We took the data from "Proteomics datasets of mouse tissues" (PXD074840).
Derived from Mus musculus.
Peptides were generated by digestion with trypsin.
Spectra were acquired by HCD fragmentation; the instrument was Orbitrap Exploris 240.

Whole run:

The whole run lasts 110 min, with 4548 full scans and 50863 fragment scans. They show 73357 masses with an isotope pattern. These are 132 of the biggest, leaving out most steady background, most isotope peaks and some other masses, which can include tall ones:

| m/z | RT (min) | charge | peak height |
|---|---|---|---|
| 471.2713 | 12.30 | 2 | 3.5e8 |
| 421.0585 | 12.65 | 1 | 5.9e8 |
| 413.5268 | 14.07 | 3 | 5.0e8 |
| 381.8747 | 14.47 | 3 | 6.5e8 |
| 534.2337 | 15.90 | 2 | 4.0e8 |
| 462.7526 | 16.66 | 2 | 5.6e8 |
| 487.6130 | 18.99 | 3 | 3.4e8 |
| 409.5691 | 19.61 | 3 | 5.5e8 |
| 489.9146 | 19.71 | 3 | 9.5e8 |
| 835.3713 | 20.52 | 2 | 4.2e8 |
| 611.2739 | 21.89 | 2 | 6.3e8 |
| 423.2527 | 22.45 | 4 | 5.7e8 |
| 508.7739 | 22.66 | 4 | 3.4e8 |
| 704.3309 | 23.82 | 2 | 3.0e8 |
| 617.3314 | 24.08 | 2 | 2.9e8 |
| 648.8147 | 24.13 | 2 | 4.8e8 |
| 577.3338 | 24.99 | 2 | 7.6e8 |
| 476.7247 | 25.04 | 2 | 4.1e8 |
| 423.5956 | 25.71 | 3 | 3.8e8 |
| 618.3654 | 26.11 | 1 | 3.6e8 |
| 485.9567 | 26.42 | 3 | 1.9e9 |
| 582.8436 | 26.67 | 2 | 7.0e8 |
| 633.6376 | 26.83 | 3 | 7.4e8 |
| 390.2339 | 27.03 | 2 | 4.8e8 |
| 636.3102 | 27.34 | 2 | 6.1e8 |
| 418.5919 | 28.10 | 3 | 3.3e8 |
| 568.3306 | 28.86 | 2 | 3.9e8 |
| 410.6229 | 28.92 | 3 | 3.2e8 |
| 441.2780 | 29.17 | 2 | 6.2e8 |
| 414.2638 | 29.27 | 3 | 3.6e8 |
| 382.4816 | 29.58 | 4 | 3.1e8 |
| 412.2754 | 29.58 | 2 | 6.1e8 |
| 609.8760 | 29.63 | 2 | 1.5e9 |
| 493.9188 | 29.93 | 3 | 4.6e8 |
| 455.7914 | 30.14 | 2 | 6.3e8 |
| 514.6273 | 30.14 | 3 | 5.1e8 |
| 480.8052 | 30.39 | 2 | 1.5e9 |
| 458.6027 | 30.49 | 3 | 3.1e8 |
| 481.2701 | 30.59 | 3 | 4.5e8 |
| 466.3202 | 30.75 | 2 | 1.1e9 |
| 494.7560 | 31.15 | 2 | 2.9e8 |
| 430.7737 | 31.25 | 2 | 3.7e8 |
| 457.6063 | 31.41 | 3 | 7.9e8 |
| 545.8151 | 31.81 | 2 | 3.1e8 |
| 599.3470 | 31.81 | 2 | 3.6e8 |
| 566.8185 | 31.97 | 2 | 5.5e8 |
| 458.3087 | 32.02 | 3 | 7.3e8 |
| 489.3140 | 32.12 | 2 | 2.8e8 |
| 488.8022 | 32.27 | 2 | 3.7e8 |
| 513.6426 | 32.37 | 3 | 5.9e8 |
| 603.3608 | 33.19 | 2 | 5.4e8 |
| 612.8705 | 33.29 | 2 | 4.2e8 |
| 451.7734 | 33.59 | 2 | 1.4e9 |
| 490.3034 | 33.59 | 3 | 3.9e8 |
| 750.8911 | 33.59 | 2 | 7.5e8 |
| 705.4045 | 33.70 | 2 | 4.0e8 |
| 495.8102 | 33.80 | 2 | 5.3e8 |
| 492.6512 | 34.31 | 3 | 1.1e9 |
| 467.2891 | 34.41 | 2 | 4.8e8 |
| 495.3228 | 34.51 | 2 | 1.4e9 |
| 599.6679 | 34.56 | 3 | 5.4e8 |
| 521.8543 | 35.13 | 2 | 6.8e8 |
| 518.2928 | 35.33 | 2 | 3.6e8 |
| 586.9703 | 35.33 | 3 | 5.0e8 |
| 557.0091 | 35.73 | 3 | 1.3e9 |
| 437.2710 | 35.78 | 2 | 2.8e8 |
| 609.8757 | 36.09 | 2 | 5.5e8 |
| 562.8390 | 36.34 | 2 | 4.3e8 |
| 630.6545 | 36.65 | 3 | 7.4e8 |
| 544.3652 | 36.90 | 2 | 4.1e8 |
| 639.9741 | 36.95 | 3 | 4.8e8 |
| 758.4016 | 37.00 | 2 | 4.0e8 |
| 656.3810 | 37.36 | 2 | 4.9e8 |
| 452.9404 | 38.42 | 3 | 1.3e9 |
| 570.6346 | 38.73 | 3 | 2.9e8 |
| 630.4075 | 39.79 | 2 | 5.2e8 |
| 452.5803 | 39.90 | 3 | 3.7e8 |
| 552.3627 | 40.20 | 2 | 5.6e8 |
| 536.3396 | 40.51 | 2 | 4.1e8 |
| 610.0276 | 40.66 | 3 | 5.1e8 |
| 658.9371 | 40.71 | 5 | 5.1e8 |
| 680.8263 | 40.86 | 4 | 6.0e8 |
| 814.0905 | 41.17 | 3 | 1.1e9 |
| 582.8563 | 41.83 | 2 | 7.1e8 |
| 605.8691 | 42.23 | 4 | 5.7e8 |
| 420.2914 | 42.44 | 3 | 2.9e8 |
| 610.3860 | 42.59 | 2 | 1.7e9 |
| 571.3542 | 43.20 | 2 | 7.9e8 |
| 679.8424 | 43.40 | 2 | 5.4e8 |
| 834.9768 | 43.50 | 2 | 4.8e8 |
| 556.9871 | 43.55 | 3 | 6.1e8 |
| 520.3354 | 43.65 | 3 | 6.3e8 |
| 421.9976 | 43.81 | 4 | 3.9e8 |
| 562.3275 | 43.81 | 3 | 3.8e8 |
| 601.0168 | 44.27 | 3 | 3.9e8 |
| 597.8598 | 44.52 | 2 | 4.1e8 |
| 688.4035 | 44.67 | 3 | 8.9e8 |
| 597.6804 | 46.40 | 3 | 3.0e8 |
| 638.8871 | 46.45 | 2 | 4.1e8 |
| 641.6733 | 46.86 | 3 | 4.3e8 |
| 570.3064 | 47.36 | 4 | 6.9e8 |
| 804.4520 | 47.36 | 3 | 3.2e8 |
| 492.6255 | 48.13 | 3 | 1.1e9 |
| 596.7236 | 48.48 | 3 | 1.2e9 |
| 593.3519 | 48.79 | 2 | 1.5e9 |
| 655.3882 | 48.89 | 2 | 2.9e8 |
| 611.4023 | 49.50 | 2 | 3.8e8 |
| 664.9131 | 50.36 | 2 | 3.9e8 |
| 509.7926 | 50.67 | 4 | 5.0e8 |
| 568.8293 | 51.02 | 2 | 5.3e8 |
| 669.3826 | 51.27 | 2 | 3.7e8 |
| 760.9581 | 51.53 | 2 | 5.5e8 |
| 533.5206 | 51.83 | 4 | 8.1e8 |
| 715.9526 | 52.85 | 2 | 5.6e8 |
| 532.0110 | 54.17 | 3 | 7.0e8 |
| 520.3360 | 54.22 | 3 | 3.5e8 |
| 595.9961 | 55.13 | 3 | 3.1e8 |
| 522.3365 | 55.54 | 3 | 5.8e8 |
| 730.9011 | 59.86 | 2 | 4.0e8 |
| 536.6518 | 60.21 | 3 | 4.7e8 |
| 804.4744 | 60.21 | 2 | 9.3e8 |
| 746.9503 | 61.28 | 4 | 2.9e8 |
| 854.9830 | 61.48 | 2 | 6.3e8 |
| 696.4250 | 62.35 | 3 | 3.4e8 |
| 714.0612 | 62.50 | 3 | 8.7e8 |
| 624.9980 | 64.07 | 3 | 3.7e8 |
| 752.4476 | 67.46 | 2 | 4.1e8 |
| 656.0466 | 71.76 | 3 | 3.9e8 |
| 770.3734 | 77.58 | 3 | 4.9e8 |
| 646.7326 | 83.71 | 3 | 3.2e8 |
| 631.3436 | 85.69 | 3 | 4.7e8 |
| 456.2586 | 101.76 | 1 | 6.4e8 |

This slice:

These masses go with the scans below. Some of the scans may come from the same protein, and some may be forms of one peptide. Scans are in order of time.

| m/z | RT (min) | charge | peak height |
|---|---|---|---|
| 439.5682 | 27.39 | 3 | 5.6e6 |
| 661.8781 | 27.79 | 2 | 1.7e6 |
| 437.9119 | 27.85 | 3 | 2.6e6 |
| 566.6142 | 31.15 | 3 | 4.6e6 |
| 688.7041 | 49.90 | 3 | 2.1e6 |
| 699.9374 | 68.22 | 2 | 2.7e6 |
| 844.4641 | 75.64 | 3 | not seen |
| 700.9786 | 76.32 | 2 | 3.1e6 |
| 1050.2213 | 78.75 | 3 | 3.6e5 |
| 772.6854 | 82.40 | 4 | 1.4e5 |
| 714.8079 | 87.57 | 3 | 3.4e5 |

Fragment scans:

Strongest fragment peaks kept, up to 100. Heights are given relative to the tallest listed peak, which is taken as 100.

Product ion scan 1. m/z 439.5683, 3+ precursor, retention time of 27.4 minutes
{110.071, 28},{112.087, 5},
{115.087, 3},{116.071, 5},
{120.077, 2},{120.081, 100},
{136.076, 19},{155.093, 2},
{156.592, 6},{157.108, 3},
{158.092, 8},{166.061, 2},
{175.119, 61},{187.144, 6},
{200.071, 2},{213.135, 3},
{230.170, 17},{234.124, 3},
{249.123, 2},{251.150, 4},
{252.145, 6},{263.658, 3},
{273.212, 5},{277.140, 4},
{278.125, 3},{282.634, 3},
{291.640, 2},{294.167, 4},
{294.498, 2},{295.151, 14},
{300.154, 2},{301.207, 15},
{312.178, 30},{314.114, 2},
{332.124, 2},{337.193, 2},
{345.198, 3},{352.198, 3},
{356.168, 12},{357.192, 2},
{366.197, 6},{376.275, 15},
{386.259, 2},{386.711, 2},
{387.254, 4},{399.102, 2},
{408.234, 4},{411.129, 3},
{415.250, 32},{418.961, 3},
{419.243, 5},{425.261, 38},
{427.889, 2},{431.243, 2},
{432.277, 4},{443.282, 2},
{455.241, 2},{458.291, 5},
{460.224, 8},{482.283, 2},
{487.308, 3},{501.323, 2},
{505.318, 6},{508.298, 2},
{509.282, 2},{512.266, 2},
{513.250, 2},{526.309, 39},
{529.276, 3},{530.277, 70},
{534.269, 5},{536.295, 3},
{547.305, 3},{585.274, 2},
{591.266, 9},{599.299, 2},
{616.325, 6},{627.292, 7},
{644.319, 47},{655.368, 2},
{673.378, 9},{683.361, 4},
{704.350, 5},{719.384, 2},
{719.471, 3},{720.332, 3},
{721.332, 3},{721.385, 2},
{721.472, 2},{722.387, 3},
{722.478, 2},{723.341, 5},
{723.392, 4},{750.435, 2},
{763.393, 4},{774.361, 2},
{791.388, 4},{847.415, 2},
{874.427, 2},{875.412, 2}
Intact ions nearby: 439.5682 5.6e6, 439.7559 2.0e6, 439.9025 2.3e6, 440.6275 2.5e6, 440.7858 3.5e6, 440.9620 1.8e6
Candidate: [+229.1629]-ANDNFTIHR - 0.99
Fragment assignments:
175.12: y1
312.18: y2
156.59: y2(2+)
425.26: y3
213.14: y3(2+)
526.31: y4
263.66: y4(2+)
673.38: y5
337.19: y5(2+)
301.21: b1
415.25: b2
530.28: b3
644.32: b4
791.39: b5
157.11: y1-18
158.09: y1-17
294.17: y2-18
295.15: y2-17
408.23: y3-17
508.30: y4-18
509.28: y4-17
655.37: y5-18
512.27: b3-18
513.25: b3-17
627.29: b4-17
774.36: b5-17
874.43: b6-18
875.41: b6-17
273.21: a1
387.25: a2
616.33: a4
763.39: a5
249.12: FT internal
251.15: IH internal
352.20: TIH internal
110.07: imm(H)
112.09: imm(R-17)
120.08: imm(F)
230.17: cleaved tag

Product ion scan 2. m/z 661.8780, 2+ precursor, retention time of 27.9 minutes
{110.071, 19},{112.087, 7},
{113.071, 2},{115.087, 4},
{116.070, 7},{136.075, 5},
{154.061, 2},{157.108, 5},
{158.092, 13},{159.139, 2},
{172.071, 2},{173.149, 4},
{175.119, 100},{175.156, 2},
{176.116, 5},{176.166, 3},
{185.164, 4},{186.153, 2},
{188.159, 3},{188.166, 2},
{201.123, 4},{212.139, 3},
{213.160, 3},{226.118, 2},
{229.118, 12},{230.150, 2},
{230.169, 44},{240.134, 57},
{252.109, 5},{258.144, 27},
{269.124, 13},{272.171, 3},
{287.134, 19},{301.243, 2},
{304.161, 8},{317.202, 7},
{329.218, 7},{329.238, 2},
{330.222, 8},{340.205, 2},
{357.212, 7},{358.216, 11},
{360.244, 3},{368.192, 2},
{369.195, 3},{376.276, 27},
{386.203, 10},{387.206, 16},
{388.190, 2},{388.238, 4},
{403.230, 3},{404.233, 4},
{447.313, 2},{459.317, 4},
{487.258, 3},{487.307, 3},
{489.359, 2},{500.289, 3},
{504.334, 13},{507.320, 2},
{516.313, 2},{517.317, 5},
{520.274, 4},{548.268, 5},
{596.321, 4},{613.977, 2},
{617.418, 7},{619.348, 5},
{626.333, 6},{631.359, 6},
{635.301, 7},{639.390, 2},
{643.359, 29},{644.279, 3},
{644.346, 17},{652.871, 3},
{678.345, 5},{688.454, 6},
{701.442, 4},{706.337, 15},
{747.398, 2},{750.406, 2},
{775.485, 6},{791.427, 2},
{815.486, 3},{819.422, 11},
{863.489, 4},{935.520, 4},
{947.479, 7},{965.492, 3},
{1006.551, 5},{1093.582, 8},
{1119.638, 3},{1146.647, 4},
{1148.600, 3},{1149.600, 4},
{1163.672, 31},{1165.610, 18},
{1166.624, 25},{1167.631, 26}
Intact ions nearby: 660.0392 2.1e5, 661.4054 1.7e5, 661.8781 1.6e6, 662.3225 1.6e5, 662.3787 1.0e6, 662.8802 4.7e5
Candidate: [+229.1629]-SAC[+57.0215]SAIQK[+229.1629] - 0.99
Fragment assignments:
376.28: y1
504.33: y2
617.42: y3
688.45: y4
775.49: y5
935.52: y6
1006.55: y7
317.20: b1
388.24: b2
548.27: b3
635.30: b4
706.34: b5
819.42: b6
947.48: b7
487.31: y2-17
360.24: a2
520.27: a3
678.35: a5
791.43: a6
652.87: parent-18(2+)
230.17: cleaved tag

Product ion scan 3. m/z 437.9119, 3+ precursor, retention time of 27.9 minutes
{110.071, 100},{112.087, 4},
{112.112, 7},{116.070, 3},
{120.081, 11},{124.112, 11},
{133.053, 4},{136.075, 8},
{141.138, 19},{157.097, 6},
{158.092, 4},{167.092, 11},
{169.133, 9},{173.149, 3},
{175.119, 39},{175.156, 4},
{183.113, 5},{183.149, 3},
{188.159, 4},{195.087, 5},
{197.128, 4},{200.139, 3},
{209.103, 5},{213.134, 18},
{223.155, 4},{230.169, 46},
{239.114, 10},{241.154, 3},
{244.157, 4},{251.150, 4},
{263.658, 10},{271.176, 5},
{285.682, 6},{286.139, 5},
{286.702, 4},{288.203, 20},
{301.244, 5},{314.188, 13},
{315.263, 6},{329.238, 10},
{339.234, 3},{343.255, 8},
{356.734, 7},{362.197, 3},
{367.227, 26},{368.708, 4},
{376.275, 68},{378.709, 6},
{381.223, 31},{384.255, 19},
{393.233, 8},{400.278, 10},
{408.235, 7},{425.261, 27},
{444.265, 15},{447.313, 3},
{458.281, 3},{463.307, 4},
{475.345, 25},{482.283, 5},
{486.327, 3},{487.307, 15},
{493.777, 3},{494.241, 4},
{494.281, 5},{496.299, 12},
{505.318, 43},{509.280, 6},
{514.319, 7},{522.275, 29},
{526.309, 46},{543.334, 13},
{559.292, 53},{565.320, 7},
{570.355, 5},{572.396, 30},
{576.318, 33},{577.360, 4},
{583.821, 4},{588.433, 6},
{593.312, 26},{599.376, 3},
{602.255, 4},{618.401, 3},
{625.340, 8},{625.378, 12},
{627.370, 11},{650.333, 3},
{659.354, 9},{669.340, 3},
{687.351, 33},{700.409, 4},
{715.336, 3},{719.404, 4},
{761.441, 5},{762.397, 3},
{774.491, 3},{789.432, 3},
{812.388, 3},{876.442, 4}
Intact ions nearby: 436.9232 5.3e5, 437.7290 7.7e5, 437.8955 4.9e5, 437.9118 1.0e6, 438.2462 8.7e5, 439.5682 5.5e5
Candidate: [+229.1629]-VDDQVTHIR - 0.99
Fragment assignments:
175.12: y1
288.20: y2
425.26: y3
213.13: y3(2+)
526.31: y4
263.66: y4(2+)
625.38: y5
329.24: b1
444.27: b2
559.29: b3
687.35: b4
158.09: y1-17
271.18: y2-17
408.24: y3-17
509.28: y4-17
368.71: y6-17(2+)
669.34: b4-18
301.24: a1
659.35: a4
110.07: imm(H)
112.09: imm(R-17)
230.17: cleaved tag

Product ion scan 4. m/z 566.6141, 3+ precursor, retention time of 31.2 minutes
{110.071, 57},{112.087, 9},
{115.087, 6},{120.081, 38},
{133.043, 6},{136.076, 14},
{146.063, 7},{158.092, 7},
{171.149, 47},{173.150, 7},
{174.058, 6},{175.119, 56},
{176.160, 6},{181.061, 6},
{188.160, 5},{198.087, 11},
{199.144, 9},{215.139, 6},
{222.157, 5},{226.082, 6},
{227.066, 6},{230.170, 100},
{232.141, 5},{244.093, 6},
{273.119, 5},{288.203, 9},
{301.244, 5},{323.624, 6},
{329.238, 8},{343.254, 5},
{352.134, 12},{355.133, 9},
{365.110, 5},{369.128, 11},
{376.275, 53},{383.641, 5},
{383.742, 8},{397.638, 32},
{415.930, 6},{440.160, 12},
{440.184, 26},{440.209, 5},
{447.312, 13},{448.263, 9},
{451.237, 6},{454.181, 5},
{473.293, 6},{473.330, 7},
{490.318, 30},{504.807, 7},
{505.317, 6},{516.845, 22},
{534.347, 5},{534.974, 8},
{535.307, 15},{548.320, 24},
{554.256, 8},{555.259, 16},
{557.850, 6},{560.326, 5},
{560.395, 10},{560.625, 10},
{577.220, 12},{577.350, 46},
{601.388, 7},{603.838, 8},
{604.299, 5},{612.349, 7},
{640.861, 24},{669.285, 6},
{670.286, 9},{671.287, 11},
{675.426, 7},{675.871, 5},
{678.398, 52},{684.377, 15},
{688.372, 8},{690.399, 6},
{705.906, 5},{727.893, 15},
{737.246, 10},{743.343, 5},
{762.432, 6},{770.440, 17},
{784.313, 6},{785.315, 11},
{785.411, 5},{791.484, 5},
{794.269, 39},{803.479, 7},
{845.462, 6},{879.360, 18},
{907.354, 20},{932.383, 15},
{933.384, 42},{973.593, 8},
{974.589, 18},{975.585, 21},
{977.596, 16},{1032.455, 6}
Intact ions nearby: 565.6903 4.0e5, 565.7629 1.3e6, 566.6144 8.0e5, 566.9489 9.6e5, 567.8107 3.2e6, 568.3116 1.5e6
Candidate: [+42.0106]-MEHHC[+57.0215]GLITSNK[+229.1629] - 0.99
Fragment assignments:
376.28: y1
490.32: y2
577.35: y3
678.40: y4
791.48: y5
174.06: b1
440.16: b3
577.22: b4
737.25: b5
369.13: b5(2+)
794.27: b6
397.64: b6(2+)
907.35: b7
454.18: b7(2+)
473.29: y2-17
560.33: y3-17
146.06: a1
879.36: a7
110.07: imm(H)
133.04: imm(C(cam))
230.17: cleaved tag

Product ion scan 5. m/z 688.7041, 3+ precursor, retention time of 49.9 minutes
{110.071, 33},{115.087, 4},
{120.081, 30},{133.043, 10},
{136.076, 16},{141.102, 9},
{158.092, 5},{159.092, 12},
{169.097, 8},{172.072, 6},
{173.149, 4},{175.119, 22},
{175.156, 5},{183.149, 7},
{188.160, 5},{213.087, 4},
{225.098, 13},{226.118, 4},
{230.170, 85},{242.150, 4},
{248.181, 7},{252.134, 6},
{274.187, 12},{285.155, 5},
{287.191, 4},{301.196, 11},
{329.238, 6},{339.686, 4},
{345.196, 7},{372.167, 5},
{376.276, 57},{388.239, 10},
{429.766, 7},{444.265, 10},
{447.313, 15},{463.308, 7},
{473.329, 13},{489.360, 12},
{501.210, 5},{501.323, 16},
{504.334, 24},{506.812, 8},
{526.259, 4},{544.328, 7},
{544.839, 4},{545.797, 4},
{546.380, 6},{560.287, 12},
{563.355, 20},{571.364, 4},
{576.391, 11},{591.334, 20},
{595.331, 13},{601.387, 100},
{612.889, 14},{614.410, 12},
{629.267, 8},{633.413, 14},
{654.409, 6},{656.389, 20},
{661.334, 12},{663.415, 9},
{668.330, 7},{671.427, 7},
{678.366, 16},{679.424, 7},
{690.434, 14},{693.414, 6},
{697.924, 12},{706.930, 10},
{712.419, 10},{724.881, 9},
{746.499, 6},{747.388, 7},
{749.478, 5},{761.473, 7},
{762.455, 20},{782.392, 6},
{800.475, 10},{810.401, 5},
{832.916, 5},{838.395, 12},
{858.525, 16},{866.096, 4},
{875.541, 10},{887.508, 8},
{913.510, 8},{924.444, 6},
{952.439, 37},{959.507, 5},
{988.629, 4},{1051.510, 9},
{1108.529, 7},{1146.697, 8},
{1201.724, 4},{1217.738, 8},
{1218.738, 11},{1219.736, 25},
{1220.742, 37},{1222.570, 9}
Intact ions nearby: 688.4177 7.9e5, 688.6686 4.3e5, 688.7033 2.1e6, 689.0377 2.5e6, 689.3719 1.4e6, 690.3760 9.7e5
Candidate: [+229.1629]-DVFSC[+57.0215]NVGNLQPGAK[+229.1629] - 0.99
Fragment assignments:
376.28: y1
447.31: y2
504.33: y3
601.39: y4
301.20: y4(2+)
345.20: b1
444.27: b2
591.33: b3
678.37: b4
838.40: b5
952.44: b6
1051.51: b7
1108.53: b8
1222.57: b9
712.42: y5-17
810.40: a5
924.44: a6
226.12: PGA internal
285.16: GNL internal
120.08: imm(F)
133.04: imm(C(cam))
230.17: cleaved tag

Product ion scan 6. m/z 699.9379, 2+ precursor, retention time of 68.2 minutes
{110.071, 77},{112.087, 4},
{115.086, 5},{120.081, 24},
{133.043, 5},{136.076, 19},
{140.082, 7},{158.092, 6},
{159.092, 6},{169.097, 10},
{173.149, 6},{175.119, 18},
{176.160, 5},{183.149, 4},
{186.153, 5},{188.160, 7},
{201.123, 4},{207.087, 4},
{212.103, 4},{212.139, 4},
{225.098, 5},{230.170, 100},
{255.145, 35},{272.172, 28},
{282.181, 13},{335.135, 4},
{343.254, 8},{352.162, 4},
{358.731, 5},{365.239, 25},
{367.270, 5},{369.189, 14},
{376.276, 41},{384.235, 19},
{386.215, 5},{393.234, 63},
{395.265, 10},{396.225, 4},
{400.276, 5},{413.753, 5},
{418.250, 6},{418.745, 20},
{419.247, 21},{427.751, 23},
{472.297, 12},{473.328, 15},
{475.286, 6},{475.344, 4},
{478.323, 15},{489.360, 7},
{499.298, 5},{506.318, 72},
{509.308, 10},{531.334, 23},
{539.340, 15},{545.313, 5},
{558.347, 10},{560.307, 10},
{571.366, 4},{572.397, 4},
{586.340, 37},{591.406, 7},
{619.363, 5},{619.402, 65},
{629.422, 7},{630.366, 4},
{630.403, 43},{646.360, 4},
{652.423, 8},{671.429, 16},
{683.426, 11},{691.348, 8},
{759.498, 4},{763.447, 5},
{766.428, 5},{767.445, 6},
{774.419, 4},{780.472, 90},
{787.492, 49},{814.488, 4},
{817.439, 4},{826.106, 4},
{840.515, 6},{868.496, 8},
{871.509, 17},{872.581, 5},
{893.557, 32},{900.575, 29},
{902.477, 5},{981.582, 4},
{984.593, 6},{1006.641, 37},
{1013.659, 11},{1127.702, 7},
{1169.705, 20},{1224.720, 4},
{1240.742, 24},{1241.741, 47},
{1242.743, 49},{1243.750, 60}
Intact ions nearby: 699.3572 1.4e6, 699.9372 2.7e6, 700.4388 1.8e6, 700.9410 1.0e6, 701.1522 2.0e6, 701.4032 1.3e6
Candidate: [+229.1629]-YLLPAILNPR - 0.99
Fragment assignments:
175.12: y1
272.17: y2
386.22: y3
499.30: y4
683.43: y6
780.47: y7
893.56: y8
1006.64: y9
393.23: b1
506.32: b2
619.40: b3
787.49: b5
900.58: b6
1013.66: b7
1127.70: b8
158.09: y1-17
255.15: y2-17
369.19: y3-17
763.45: y7-17
365.24: a1
478.32: a2
591.41: a3
759.50: a5
872.58: a6
282.18: LPA internal
395.27: LLPA internal
509.31: PAILN internal
112.09: imm(R-17)
136.08: imm(Y)
230.17: cleaved tag

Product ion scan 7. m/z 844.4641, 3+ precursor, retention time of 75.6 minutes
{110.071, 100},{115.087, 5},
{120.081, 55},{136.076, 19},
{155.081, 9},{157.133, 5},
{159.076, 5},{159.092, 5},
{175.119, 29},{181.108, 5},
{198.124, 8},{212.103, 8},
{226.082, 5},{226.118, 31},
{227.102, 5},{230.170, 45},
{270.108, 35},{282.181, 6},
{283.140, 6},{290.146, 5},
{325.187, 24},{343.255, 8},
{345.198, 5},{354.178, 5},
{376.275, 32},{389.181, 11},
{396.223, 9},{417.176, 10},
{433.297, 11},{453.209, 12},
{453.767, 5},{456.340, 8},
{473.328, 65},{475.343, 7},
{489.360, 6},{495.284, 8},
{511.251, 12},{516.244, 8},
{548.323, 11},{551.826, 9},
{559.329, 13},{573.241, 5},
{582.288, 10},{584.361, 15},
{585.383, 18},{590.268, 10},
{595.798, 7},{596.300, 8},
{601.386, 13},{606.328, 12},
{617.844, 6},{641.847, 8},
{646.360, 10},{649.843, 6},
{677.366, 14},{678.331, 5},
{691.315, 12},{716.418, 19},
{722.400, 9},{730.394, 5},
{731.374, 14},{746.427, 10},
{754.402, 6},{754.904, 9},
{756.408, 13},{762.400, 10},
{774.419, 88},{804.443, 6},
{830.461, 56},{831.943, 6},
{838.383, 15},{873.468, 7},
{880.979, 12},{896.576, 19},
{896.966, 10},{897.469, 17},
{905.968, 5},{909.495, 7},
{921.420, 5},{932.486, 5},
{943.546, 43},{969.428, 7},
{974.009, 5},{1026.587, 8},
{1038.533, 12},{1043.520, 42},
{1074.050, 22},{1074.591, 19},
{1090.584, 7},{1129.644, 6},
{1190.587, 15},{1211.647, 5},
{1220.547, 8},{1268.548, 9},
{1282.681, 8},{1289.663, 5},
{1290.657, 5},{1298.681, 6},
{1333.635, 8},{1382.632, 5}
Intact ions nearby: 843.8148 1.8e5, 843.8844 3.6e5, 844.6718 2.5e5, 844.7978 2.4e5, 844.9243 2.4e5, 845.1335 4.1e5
Candidate: [+229.1629]-ESLSQPGDFVLSVLNDQPK[+229.1629] - 0.99
Fragment assignments:
376.28: y1
473.33: y2
601.39: y3
716.42: y4
830.46: y5
943.55: y6
1129.64: y8
559.33: b3
646.36: b4
774.42: b5
1043.52: b8
1190.59: b9
1289.66: b10
584.36: y3-17
756.41: b5-18
746.43: a5
270.11: PGD internal
283.14: QPG internal
417.18: PGDF internal
516.24: PGDFV internal
120.08: imm(F)
230.17: cleaved tag
1290.66: b10+i

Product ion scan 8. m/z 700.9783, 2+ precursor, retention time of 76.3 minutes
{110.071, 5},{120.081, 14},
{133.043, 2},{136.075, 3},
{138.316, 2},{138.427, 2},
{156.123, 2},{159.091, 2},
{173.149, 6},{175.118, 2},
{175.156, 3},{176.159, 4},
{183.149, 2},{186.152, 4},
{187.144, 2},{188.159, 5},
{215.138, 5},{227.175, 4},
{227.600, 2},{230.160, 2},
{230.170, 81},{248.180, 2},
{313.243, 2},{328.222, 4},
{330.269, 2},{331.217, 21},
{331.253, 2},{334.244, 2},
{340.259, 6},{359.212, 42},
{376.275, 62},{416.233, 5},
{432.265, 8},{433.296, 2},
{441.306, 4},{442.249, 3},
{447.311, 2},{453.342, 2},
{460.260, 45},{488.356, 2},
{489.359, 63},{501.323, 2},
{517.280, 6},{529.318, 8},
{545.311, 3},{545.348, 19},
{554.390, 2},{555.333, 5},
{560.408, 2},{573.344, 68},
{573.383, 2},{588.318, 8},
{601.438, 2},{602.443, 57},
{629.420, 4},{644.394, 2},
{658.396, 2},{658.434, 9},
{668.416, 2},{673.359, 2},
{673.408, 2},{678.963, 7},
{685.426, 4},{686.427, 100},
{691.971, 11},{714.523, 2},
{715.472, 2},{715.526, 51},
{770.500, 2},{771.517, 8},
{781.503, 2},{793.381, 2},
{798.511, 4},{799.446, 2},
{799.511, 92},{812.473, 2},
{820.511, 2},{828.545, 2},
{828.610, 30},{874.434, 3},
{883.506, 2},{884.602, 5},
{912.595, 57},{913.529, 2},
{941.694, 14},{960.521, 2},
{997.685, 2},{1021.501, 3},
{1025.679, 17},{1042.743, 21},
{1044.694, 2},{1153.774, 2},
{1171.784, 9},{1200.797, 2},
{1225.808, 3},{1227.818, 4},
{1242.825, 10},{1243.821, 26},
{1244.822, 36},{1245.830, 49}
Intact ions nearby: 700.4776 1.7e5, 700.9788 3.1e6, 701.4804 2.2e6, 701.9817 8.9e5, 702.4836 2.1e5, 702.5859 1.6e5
Candidate: [+229.1629]-ETLLLLLK[+229.1629] - 0.95
Fragment assignments:
376.28: y1
489.36: y2
602.44: y3
715.53: y4
828.61: y5
941.69: y6
1042.74: y7
359.21: b1
460.26: b2
573.34: b3
686.43: b4
799.51: b5
912.60: b6
1025.68: b7
442.25: b2-18
555.33: b3-18
668.42: b4-18
781.50: b5-18
331.22: a1
432.27: a2
545.35: a3
658.43: a4
771.52: a5
884.60: a6
997.69: a7
691.97: parent-18(2+)
187.14: TL-28 internal
215.14: TL internal
227.18: LL internal
328.22: TLL internal
340.26: LLL internal
441.31: TLLL internal
453.34: LLLL internal
230.17: cleaved tag

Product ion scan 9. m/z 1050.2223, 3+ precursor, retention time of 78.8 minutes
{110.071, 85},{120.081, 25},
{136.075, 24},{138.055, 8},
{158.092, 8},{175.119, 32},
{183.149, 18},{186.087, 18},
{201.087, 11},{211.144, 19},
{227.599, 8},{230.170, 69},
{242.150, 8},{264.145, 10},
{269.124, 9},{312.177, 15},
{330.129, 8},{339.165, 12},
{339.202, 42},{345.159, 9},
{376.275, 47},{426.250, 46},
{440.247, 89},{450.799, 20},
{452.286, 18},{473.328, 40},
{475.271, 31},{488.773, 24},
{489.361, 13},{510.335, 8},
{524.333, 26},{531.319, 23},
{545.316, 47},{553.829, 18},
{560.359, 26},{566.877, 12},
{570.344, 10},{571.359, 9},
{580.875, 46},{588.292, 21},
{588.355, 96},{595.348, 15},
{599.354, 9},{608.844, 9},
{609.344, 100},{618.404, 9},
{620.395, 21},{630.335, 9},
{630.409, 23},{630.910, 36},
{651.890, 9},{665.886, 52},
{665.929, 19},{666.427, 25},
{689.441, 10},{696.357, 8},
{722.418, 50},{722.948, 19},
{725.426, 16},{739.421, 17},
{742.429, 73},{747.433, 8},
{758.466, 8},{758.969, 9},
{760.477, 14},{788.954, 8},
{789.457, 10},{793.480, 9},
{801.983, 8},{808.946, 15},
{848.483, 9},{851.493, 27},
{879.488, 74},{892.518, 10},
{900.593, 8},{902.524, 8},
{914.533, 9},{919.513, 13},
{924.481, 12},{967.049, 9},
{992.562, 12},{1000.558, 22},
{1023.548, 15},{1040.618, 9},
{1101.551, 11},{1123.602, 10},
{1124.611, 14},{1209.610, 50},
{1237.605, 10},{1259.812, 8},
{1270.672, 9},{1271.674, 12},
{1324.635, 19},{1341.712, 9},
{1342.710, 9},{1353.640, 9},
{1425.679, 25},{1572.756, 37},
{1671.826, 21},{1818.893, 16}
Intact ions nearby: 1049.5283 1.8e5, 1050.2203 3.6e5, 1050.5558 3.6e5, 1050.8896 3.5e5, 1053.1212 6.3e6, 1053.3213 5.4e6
Candidate: [+229.1629]-ASSIPGHPLQLFVFTDGEVSDTFSVIR - 0.99
Fragment assignments:
175.12: y1
722.42: y6
924.48: y8
1023.55: y9
1209.61: y11
1324.64: y12
1425.68: y13
1572.76: y14
1671.83: y15
1818.89: y16
475.27: b3
588.36: b4
742.43: b6
879.49: b7
440.25: b7(2+)
488.77: b8(2+)
545.32: b9(2+)
609.34: b10(2+)
665.89: b11(2+)
739.42: b12(2+)
788.95: b13(2+)
158.09: y1-17
570.34: b4-18
560.36: a4
851.49: a7
183.15: IP-28 internal
211.14: IP internal
242.15: LQ internal
339.20: PLQ internal
452.29: PLQL internal
599.35: PLQLF internal
630.34: PGHPLQ internal
110.07: imm(H)
120.08: imm(F)
230.17: cleaved tag
789.46: b13(2+)+i

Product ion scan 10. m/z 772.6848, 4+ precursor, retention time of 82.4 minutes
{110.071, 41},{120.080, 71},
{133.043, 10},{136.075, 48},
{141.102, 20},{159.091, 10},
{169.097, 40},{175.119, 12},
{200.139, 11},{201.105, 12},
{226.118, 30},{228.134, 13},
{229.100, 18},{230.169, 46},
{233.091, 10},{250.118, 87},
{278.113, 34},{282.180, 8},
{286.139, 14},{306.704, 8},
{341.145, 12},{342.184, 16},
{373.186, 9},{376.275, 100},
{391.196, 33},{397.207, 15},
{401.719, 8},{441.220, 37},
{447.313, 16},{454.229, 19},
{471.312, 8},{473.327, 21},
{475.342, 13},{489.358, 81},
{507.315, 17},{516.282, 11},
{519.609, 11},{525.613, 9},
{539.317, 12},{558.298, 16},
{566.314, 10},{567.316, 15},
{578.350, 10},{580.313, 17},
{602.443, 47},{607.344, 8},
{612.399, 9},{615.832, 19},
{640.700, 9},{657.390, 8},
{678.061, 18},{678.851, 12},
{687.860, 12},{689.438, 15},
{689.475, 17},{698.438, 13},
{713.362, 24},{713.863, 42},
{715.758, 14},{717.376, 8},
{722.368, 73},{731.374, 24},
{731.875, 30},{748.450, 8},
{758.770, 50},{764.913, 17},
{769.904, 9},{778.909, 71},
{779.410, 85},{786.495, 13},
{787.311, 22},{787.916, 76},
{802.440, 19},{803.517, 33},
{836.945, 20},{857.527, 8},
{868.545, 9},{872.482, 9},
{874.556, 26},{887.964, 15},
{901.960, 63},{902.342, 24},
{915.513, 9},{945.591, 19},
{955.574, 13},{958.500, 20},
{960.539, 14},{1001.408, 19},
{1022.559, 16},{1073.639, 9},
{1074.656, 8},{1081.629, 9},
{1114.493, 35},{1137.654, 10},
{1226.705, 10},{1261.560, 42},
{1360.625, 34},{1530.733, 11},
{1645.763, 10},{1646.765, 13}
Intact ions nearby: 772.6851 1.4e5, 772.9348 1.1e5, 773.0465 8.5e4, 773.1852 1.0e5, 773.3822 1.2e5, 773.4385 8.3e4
Candidate: [+229.1629]-AVAWLHDHAGSSIPMLVQAANSLLK[+229.1629] - 0.99
Fragment assignments:
376.28: y1
489.36: y2
602.44: y3
689.48: y4
803.52: y5
874.56: y6
945.59: y7
471.31: b3
657.39: b4
1022.56: b7
580.31: b8(2+)
615.83: b9(2+)
687.86: b11(2+)
731.37: b12(2+)
787.92: b13(2+)
525.61: b13(3+)
901.96: b15(2+)
958.50: b16(2+)
786.50: y5-17
578.35: y9-17(2+)
748.45: y12-18(2+)
678.85: b11-18(2+)
722.37: b12-18(2+)
778.91: b13-18(2+)
342.18: IPM internal
110.07: imm(H)
159.09: imm(W)
230.17: cleaved tag
731.88: b12(2+)+i
779.41: b13-18(2+)+i

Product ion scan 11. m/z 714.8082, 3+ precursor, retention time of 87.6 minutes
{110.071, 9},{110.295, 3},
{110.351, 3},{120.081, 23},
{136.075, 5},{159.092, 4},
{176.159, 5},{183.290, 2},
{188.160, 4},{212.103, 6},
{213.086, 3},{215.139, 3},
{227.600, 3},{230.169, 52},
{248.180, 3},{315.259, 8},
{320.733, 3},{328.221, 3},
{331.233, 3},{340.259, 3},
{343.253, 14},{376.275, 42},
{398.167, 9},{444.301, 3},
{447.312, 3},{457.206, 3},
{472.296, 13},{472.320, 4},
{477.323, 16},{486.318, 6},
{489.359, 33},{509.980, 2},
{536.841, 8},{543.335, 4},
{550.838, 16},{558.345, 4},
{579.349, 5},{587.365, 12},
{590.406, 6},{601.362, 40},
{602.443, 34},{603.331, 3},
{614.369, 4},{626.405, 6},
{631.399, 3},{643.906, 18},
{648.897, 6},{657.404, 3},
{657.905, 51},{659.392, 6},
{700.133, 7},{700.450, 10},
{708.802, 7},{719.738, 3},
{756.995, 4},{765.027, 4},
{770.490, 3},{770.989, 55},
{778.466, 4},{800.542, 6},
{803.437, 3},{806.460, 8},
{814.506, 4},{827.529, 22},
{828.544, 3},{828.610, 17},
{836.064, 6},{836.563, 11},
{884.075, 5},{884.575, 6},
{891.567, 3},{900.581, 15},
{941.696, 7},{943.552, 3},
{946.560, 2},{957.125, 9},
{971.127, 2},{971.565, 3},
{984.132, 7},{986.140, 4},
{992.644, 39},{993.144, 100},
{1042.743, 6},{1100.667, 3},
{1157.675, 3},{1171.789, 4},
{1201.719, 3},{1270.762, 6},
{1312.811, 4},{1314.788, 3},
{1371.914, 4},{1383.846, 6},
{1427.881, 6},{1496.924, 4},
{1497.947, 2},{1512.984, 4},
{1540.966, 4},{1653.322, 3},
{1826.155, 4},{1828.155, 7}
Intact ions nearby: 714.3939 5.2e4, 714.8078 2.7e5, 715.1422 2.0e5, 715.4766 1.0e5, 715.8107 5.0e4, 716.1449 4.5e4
Against scan 8, the neutral mass is about 741.46 Da heavier. The peaks in common include that scan's y1, y2, y3, y5, y6 and y7. Shifted by that mass: that scan's b1 to 1100.67 (b6 here), b2 to 1201.72 (b7 here), b4 to 1427.88 (b9 here), b5 to 1540.97 (b10 here).
Candidate: [+229.1629]-IEAAK[+229.1629]ETLLLLLK[+229.1629] - 0.99
Fragment assignments:
376.28: y1
489.36: y2
602.44: y3
828.61: y5
941.70: y6
1042.74: y7
1171.79: y8
765.03: y9(2+)
800.54: y10(2+)
836.06: y11(2+)
900.58: y12(2+)
343.25: b1
472.30: b2
543.34: b3
614.37: b4
486.32: b5(2+)
1100.67: b6
550.84: b6(2+)
1201.72: b7
601.36: b7(2+)
657.91: b8(2+)
1427.88: b9
1540.97: b10
770.99: b10(2+)
827.53: b11(2+)
884.08: b12(2+)
648.90: b8-18(2+)
315.26: a1
444.30: a2
708.80: parent-18(3+)
215.14: TL internal
328.22: TLL internal
340.26: LLL internal
558.35: AK[+229.1629]E internal
659.39: AK[+229.1629]ET internal
230.17: cleaved tag
836.56: y11(2+)+i
884.58: b12(2+)+i

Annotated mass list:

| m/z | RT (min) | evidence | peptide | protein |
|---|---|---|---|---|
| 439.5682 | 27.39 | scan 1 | [+229.1629]-ANDNFTIHR | Vwa5a |
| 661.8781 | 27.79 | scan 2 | [+229.1629]-SAC[+57.0215]SAIQK[+229.1629] | Vwa5a |
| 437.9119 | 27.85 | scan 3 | [+229.1629]-VDDQVTHIR | Ptpn6 |
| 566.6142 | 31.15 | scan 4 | [+42.0106]-MEHHC[+57.0215]GLITSNK[+229.1629] | Vwa5a |
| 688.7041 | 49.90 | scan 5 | [+229.1629]-DVFSC[+57.0215]NVGNLQPGAK[+229.1629] | Vwa5a |
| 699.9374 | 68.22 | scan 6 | [+229.1629]-YLLPAILNPR | Vwa5a |
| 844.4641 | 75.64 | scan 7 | [+229.1629]-ESLSQPGDFVLSVLNDQPK[+229.1629] | Ptpn6 |
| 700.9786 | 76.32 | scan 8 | [+229.1629]-ETLLLLLK[+229.1629] | Vwa5a |
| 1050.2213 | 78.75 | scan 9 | [+229.1629]-ASSIPGHPLQLFVFTDGEVSDTFSVIR | Vwa5a |
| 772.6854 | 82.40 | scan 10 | [+229.1629]-AVAWLHDHAGSSIPMLVQAANSLLK[+229.1629] | Vwa5a |
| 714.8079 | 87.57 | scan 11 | [+229.1629]-IEAAK[+229.1629]ETLLLLLK[+229.1629] | Vwa5a |

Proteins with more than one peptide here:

- Scans 1, 2, 4, 5, 6, 8, 9, 10 and 11: 9 peptides of von Willebrand factor A domain-containing protein 5A (Vwa5a, Q99KC8). These scans cover residues 1-12, 108-122, 143-152, 306-318, 379-405, 539-547, 657-664 and 759-783 of its 793 residues.
- Scans 3 and 7: 2 peptides of Tyrosine-protein phosphatase non-receptor type 6 (Ptpn6, P29351). These scans cover residues 45-53 and 137-155 of its 595 residues.